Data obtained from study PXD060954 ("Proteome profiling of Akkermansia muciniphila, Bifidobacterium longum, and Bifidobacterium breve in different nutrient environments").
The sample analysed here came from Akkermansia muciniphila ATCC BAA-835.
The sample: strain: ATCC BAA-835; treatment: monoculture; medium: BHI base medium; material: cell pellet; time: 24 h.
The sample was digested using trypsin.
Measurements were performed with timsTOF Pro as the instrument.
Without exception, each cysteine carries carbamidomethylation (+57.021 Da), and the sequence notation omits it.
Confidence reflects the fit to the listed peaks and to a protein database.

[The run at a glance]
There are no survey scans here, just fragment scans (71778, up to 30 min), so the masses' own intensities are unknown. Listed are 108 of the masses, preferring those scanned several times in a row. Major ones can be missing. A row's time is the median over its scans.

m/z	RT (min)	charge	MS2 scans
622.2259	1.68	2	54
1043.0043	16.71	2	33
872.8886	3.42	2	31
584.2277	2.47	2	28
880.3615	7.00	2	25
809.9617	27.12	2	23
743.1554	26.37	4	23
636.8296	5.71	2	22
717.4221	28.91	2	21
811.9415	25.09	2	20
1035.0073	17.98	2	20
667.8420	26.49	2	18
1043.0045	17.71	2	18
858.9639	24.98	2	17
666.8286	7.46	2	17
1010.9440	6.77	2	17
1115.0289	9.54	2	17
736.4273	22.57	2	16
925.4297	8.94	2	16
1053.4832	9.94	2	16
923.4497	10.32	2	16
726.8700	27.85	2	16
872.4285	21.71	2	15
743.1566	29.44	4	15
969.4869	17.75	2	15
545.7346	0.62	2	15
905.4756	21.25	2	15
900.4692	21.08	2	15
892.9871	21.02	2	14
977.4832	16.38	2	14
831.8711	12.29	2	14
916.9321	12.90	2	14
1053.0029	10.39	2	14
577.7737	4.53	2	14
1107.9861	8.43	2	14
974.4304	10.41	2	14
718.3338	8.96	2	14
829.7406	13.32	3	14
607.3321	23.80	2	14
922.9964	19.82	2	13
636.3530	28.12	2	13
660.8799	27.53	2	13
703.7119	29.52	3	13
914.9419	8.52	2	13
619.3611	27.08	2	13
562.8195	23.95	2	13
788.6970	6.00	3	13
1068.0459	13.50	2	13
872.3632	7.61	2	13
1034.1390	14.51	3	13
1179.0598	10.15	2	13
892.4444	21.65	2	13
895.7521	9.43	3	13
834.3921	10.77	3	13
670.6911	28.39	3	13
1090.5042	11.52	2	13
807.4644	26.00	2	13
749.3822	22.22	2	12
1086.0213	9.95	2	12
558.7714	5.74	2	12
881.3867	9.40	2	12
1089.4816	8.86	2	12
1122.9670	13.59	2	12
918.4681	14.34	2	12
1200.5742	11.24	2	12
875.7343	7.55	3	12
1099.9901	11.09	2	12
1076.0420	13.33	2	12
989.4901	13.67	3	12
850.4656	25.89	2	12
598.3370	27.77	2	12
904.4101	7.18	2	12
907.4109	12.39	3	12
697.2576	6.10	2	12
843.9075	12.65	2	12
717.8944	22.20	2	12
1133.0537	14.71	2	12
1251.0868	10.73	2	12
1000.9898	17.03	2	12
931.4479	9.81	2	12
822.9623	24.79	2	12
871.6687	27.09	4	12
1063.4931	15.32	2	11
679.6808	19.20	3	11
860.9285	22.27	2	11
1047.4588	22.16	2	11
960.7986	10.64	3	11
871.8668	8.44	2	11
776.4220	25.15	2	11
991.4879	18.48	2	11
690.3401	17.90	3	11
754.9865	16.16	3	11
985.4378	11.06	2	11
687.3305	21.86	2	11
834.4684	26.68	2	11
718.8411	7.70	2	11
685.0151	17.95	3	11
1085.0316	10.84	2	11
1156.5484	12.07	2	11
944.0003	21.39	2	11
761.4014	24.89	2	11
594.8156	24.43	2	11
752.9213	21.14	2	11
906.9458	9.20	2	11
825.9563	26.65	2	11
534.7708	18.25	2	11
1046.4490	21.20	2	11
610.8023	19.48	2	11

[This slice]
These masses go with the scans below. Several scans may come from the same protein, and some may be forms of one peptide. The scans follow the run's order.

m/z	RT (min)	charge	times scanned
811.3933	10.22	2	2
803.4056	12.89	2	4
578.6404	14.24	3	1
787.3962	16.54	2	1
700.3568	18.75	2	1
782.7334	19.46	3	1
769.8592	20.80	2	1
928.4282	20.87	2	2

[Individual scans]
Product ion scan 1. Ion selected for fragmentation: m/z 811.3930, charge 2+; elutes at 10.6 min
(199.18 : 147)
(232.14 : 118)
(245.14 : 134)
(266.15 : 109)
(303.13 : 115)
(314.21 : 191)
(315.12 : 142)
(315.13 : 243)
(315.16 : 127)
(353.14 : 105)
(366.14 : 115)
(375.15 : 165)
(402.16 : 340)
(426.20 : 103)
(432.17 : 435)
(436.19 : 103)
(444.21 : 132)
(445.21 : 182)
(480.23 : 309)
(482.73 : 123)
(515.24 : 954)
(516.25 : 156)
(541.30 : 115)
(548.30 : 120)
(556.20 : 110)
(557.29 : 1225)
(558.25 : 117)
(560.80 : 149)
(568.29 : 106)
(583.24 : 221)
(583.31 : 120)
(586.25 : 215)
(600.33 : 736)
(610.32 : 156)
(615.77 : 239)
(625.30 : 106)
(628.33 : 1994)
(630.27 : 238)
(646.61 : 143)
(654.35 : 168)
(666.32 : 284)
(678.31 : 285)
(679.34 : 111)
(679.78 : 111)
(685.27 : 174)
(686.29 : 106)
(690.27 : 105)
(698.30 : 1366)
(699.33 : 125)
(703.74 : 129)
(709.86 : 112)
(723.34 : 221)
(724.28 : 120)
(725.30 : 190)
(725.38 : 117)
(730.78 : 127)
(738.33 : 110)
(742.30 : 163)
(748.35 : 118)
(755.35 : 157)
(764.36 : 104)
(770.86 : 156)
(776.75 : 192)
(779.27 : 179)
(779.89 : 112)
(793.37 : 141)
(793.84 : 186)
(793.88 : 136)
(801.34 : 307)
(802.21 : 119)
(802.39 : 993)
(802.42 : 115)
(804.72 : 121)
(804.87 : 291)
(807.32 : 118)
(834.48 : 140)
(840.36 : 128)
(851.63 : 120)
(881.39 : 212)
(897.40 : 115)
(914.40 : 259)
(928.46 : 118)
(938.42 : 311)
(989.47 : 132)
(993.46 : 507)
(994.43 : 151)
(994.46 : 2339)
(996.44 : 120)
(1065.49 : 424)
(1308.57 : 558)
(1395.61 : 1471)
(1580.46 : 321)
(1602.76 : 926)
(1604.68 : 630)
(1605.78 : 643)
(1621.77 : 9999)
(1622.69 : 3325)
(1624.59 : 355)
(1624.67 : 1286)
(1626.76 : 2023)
First choice: LISGGEAPSSGSVTM[Oxidation]GR (high, 99%)
Source protein: ABC transporter related (Amuc_1027, B2UQW8)
Peak labels:
232.14 y2 +GR
480.23 y4 +TM[Oxidation]
666.32 y6 +SV
723.34 y7 +G
897.40 y9 +SS
994.46 y10 +P
1065.49 y11 +A
1308.57 y14 +GGE
1395.61 y15 +S
698.30 y15^2
314.21 b3 +LIS
557.29 b6 +GGE
628.33 b7 +A
725.38 b8 +P
610.32 b7-H2O
199.18 a2
600.33 a7
802.39 precursor-H2O^2
1621.77 precursor
315.16 internal-ISGG
515.24 internal-PSSGSV

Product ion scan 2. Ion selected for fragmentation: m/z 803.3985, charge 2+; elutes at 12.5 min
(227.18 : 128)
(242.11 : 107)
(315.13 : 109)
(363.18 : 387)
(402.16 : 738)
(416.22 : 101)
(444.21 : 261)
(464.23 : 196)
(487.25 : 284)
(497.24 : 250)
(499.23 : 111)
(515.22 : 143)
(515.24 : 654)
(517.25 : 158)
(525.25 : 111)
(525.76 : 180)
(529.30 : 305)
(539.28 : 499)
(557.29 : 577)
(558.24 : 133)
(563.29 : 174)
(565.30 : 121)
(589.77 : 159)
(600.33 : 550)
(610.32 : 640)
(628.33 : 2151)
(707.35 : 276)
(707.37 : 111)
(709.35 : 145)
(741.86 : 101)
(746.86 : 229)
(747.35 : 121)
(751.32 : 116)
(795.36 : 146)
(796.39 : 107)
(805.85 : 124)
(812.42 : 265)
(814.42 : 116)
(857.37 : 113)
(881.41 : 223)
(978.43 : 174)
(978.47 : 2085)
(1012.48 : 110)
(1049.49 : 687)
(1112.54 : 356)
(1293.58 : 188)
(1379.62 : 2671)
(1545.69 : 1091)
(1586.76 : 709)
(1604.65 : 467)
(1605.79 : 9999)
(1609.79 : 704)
Against scan 1, the neutral mass is about 15.99 Da lighter. The peaks in common include that scan's b6 and b7. Shifted by that mass: that scan's y4 to 464.23, y7 to 707.35, y9 to 881.41, y10 to 978.47, y11 to 1049.49.
First choice: LISGGEAPSSGSVTMGR (high, 99%)
Source protein: ABC transporter related (Amuc_1027, B2UQW8)
Peak labels:
363.18 y3 +MGR
464.23 y4 +T
563.29 y5 +V
707.35 y7 +GS
881.41 y9 +SS
978.47 y10 +P
1049.49 y11 +A
525.25 y11^2
589.77 y12^2 +E
1379.62 y15 +SGG
746.86 y16^2 +I
227.18 b2 +LI
557.29 b6
628.33 b7 +A
812.42 b9 +PS
539.28 b6-H2O
610.32 b7-H2O
707.37 b8-H2O
529.30 a6
1605.79 precursor
515.24 internal-PSSGSV

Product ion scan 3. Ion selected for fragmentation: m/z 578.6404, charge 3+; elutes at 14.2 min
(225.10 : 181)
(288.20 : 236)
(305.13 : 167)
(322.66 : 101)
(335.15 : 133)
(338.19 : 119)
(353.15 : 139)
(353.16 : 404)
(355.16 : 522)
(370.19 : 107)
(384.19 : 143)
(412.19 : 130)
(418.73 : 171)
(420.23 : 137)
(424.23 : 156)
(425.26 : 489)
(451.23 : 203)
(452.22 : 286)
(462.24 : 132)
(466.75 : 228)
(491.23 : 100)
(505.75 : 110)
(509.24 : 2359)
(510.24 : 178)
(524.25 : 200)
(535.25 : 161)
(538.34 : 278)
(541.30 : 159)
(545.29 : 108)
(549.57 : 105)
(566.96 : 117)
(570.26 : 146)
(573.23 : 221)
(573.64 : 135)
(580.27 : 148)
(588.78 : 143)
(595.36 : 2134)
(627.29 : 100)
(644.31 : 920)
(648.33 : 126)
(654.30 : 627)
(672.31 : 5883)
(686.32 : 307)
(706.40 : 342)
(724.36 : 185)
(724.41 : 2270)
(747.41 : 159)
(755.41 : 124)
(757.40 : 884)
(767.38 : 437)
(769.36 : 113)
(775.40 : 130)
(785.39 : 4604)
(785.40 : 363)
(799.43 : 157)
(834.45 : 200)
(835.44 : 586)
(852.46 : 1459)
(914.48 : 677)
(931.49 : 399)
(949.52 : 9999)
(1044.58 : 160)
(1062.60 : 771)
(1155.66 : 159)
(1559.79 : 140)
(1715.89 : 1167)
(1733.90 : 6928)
First choice: HSQVGYLPQEGIHIR (high, 99%)
Source protein: ABC transporter related (Amuc_1027, B2UQW8)
Peak labels:
288.20 y2 +IR
425.26 y3 +H
538.34 y4 +I
595.36 y5 +G
724.41 y6 +E
852.46 y7 +Q
949.52 y8 +P
1062.60 y9 +L
755.41 y13^2
225.10 b2 +HS
353.16 b3 +Q
452.22 b4 +V
509.24 b5 +G
672.31 b6 +Y
785.39 b7 +L
505.75 b9^2 +PQ
1559.79 b14
706.40 y6-H2O
834.45 y7-H2O
835.44 y7-NH3
466.75 y8-NH3^2
1044.58 y9-H2O
335.15 b3-H2O
491.23 b5-H2O
654.30 b6-H2O
767.38 b7-H2O
424.23 a4
644.31 a6
757.40 a7
1733.90 precursor
355.16 internal-PQE

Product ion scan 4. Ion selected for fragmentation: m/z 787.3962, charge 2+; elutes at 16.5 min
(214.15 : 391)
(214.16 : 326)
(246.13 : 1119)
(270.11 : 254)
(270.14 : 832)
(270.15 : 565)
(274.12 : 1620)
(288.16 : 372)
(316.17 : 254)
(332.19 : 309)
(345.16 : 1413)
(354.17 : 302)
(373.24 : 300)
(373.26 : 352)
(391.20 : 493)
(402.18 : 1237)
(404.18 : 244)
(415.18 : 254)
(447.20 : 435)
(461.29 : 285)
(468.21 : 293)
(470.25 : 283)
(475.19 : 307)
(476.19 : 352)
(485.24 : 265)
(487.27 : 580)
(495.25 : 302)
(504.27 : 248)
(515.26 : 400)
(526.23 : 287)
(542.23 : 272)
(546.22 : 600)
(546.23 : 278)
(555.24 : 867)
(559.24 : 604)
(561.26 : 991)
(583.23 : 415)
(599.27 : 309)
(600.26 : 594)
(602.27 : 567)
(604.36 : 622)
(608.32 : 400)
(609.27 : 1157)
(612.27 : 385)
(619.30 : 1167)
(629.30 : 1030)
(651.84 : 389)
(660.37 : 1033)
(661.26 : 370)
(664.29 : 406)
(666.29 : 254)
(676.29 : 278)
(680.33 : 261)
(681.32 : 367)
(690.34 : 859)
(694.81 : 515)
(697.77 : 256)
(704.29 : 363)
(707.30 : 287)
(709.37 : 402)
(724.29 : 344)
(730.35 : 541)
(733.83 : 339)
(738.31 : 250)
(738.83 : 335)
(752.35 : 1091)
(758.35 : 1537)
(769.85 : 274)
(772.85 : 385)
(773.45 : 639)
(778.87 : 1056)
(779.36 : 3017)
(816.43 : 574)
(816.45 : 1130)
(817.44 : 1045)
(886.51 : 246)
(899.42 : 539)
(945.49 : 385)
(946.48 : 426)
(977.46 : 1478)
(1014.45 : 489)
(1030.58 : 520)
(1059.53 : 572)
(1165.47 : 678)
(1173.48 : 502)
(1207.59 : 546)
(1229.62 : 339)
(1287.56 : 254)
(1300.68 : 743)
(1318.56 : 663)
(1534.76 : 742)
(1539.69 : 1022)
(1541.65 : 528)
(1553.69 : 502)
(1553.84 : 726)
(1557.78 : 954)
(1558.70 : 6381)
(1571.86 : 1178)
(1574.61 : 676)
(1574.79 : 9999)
First choice: CIAGLNEPDSGSIIK (high, 99%)
Source protein: ABC transporter related (Amuc_1027, B2UQW8)
Peak labels:
604.36 y6
816.45 y8 +PD
945.49 y9 +E
1059.53 y10 +N
1229.62 y12 +GL
1300.68 y13 +A
274.12 b2 +CI
345.16 b3 +A
402.18 b4 +G
515.26 b5 +L
629.30 b6 +N
758.35 b7 +E
612.27 b6-NH3
246.13 a2
487.27 a5
730.35 a7
778.87 precursor-NH3^2

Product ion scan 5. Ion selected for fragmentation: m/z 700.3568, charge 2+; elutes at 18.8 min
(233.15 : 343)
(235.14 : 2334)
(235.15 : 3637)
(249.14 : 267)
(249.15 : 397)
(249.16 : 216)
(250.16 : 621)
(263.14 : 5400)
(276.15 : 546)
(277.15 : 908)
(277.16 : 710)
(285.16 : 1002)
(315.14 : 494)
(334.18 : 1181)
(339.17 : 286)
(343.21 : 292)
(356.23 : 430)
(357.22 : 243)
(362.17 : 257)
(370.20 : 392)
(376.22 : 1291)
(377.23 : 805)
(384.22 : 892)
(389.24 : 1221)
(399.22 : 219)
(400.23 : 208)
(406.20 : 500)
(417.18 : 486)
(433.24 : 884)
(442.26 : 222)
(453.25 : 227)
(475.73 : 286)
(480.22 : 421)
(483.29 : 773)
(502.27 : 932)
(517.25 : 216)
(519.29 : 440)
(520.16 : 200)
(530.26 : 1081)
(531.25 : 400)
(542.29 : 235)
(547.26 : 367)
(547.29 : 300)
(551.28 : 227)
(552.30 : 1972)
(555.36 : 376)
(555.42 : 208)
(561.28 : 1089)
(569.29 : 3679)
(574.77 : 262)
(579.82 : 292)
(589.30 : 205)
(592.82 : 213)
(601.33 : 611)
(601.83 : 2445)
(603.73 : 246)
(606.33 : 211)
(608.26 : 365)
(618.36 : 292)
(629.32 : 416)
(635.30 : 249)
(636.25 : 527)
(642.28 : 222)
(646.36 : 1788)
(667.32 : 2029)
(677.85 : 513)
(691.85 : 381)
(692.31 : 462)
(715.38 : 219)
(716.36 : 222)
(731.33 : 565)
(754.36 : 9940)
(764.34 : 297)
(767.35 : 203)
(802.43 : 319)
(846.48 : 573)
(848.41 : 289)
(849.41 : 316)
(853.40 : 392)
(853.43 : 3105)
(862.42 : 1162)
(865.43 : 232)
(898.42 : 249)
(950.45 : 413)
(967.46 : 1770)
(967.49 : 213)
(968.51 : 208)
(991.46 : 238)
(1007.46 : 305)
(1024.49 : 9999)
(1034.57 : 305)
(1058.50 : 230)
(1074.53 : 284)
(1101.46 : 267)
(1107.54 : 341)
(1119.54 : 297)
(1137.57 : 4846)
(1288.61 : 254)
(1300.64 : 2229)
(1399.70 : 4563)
First choice: VYLGNVSDYLEK (medium, 65%); VYIGNVSDYLEK (very low, 30%)
Leucine and isoleucine cannot be told apart here.
Source protein: ABC transporter related (Amuc_1027, B2UQW8)
Peak labels under the best match:
276.15 y2 +EK
389.24 y3 +L
552.30 y4 +Y
667.32 y5 +D
754.36 y6 +S
853.43 y7 +V
967.46 y8 +N
1024.49 y9 +G
1137.57 y10 +L
569.29 y10^2
1300.64 y11 +Y
263.14 b2 +VY
376.22 b3 +L
433.24 b4 +G
547.29 b5 +N
646.36 b6 +V
848.41 b8 +SD
950.45 y8-NH3
475.73 y8-NH3^2
1007.46 y9-NH3
530.26 b5-NH3
629.32 b6-NH3
715.38 b7-H2O
716.36 b7-NH3
1107.54 b10-NH3
235.15 a2
519.29 a5
618.36 a6
691.85 precursor-NH3^2
1399.70 precursor
249.16 internal-YL-CO
277.15 internal-YL
285.16 internal-LGN
334.18 internal-YLG
384.22 internal-LGNV
849.41 b8 13C

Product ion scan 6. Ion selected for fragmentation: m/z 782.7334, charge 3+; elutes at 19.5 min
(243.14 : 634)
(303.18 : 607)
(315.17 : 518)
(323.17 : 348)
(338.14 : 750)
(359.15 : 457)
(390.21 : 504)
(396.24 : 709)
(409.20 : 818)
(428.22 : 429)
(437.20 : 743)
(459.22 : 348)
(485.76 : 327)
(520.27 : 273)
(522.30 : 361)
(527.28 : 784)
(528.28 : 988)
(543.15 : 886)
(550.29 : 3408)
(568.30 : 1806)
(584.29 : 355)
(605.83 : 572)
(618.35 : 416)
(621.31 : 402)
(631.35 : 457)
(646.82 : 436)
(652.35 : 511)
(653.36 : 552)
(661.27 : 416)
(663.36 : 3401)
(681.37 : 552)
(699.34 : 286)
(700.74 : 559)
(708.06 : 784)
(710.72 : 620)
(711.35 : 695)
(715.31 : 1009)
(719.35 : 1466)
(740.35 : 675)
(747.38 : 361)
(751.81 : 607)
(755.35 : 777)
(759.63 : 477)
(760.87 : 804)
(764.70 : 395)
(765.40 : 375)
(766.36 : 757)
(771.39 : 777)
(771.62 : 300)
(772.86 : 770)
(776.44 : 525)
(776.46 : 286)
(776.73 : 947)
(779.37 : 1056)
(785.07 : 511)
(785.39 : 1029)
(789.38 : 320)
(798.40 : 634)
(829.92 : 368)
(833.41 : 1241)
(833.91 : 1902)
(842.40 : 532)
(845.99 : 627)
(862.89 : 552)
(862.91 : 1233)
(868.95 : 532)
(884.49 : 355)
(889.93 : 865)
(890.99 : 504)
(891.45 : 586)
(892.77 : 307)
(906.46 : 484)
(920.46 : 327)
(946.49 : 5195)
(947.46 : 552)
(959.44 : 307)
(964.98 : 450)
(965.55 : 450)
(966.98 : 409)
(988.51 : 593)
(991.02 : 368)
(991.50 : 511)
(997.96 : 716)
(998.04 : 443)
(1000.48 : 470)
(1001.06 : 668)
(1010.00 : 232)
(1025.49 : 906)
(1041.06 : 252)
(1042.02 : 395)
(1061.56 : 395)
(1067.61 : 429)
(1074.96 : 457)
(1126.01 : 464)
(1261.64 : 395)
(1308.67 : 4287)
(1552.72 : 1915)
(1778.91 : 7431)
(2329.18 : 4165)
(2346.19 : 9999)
First choice: EPEVLLLDEPTNHLDIQSQR (fairly high, 90%)
Source protein: ABC transporter related (Amuc_1027, B2UQW8)
Peak labels:
303.18 y2 +QR
390.21 y3 +S
631.35 y5 +IQ
1308.67 y11
719.35 y12^2 +E
1552.72 y13 +D
833.41 y14^2 +L
1778.91 y15 +L
946.49 y16^2 +L
568.30 b5
338.14 b3-H2O
437.20 b4-H2O
550.29 b5-H2O
663.36 b6-H2O
776.46 b7-H2O
906.46 b16-NH3^2
776.73 precursor-H2O^3
2346.19 precursor
833.91 y14^2 13C

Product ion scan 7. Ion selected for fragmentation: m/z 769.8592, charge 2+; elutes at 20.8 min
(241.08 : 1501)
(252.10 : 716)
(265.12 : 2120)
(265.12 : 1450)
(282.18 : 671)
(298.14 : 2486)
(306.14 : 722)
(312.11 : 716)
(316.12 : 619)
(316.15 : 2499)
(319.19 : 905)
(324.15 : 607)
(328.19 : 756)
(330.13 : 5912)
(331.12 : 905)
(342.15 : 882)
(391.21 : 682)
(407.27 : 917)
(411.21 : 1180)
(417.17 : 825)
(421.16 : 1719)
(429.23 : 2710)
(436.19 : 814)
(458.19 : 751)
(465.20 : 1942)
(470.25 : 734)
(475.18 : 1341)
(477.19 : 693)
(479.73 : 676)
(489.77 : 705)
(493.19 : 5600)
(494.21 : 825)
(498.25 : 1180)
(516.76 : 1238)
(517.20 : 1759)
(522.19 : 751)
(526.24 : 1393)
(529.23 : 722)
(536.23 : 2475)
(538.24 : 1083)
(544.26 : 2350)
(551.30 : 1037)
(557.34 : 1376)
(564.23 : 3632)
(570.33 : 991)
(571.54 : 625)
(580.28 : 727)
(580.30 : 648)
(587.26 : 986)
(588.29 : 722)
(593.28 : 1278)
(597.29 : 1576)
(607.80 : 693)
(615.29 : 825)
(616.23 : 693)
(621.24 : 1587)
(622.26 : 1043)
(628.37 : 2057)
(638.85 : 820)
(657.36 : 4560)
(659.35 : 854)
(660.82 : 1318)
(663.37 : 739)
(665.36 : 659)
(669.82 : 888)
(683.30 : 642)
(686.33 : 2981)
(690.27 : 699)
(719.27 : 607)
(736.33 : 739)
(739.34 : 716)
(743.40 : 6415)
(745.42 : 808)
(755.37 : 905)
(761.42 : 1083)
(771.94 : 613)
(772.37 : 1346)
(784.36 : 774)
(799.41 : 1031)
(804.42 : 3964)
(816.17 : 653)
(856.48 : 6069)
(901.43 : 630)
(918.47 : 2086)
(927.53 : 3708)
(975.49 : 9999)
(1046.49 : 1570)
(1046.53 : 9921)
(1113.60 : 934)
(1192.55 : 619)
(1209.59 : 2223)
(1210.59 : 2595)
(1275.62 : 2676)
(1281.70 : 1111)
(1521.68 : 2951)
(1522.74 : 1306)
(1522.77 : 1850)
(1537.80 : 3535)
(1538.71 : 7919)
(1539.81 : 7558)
First choice: AEEYAGNFSYFLK (high, 99%)
Source protein: ABC transporter related (Amuc_1027, B2UQW8)
Peak labels:
407.27 y3 +FLK
570.33 y4 +Y
657.36 y5 +S
804.42 y6 +F
918.47 y7 +N
975.49 y8 +G
1046.53 y9 +A
1209.59 y10 +Y
669.82 y11^2 +E
330.13 b3 +AEE
493.19 b4 +Y
564.23 b5 +A
621.24 b6 +G
479.73 y8-NH3^2
1192.55 y10-NH3
660.82 y11-H2O^2
312.11 b3-H2O
475.18 b4-H2O
465.20 a4
536.23 a5
1538.71 precursor
1210.59 y10 13C

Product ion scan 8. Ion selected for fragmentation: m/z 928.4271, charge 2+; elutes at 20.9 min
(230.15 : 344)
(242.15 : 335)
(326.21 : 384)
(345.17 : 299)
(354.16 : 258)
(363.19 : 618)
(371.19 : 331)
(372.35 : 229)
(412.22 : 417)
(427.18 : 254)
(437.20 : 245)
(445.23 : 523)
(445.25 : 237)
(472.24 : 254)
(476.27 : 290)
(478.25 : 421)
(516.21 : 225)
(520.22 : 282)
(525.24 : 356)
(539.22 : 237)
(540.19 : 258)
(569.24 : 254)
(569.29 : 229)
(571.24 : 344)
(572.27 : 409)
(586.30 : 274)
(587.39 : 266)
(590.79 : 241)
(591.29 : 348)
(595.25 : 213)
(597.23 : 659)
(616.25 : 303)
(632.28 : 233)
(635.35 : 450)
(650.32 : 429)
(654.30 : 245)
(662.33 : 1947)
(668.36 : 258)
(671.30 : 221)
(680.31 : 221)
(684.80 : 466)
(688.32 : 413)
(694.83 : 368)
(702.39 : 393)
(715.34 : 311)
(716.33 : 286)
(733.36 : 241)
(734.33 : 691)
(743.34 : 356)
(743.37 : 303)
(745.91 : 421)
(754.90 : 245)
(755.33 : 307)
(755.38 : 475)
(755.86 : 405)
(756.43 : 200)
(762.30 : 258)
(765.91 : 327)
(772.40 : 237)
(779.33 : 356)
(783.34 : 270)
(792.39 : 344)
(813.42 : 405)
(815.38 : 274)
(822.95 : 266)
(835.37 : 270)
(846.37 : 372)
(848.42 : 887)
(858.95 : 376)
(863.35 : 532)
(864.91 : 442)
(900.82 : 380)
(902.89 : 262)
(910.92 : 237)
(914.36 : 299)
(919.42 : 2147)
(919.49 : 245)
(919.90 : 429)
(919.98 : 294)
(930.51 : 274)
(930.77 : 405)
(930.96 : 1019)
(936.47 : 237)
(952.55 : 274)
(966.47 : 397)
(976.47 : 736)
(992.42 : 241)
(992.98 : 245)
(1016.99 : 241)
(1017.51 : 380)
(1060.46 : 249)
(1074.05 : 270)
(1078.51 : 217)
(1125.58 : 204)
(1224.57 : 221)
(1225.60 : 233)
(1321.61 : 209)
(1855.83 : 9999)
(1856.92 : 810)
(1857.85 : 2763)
First choice: QLETCFTQWADLSEK (high, 99%)
Source protein: ABC transporter related (Amuc_1027, B2UQW8)
Peak labels:
363.19 y3 +SEK
476.27 y4 +L
591.29 y5 +D
662.33 y6 +A
848.42 y7 +W
976.47 y8 +Q
1224.57 y10 +FT
743.34 y12^2 +TC
242.15 b2 +QL
371.19 b3 +E
472.24 b4 +T
632.28 b5 +C
779.33 b6 +F
345.17 y3-H2O
734.33 y12-H2O^2
354.16 b3-NH3
762.30 b6-NH3
863.35 b7-NH3
919.42 precursor-H2O^2
919.90 precursor-NH3^2

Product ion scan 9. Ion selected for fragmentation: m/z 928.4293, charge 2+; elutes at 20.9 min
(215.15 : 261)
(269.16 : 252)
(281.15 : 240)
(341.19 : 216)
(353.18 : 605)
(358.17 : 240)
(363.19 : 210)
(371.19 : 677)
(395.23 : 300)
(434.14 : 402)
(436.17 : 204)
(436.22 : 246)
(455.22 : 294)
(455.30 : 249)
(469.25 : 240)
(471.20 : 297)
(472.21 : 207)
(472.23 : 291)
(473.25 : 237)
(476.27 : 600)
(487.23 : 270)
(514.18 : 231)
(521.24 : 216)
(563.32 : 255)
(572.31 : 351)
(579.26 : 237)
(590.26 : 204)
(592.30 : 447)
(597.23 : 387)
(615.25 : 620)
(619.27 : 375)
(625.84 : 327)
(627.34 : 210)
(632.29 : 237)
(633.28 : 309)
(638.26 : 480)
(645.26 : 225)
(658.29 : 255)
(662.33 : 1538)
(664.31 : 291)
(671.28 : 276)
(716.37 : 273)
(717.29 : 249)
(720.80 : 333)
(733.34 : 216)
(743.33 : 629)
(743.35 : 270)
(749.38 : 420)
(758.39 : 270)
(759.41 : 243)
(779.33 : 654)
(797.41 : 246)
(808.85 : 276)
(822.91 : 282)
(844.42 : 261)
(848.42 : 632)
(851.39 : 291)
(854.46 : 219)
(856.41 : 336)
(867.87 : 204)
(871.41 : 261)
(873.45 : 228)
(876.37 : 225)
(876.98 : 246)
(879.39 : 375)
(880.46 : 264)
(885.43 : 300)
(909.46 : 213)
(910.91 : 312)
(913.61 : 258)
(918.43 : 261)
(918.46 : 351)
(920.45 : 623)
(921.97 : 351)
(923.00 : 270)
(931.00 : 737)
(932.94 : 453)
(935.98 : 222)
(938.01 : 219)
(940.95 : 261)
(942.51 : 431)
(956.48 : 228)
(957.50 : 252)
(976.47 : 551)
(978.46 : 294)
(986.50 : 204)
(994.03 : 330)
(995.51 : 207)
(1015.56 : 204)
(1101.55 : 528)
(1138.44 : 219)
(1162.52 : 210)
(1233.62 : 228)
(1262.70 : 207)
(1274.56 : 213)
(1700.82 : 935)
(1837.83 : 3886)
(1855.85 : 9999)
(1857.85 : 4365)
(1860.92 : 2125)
The same precursor as scan 8 and at about the same time. The peaks in common include scan 8's b4, b6, y3, y4, y6, y7, y8 and y12^2.
First choice: QLETCFTQWADLSEK (fairly high, 90%)
Source protein: ABC transporter related (Amuc_1027, B2UQW8)
Peak labels:
363.19 y3 +SEK
476.27 y4 +L
662.33 y6 +AD
848.42 y7 +W
976.47 y8 +Q
743.33 y12^2
371.19 b3 +QLE
472.23 b4 +T
779.33 b6 +CF
353.18 b3-H2O
455.22 b4-NH3
615.25 b5-NH3
1855.85 precursor

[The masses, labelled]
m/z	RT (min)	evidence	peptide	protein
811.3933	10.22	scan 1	LISGGEAPSSGSVTM[Oxidation]GR	ABC transporter related (B2UQW8)
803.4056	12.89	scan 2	LISGGEAPSSGSVTMGR	ABC transporter related (B2UQW8)
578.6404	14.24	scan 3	HSQVGYLPQEGIHIR	ABC transporter related (B2UQW8)
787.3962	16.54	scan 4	CIAGLNEPDSGSIIK	ABC transporter related (B2UQW8)
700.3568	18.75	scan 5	VYLGNVSDYLEK (I or L uncertain)	ABC transporter related (B2UQW8)
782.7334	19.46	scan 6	EPEVLLLDEPTNHLDIQSQR	ABC transporter related (B2UQW8)
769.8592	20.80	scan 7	AEEYAGNFSYFLK	ABC transporter related (B2UQW8)
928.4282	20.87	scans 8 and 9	QLETCFTQWADLSEK	ABC transporter related (B2UQW8)

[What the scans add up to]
- Scans 1, 2, 3, 4, 5, 6, 7, 8 and 9: 7 peptides of ABC transporter related (Amuc_1027, B2UQW8). These scans cover residues 47-61, 64-78, 181-200, 238-250, 371-387, 522-533 and 631-645 of its 664 residues.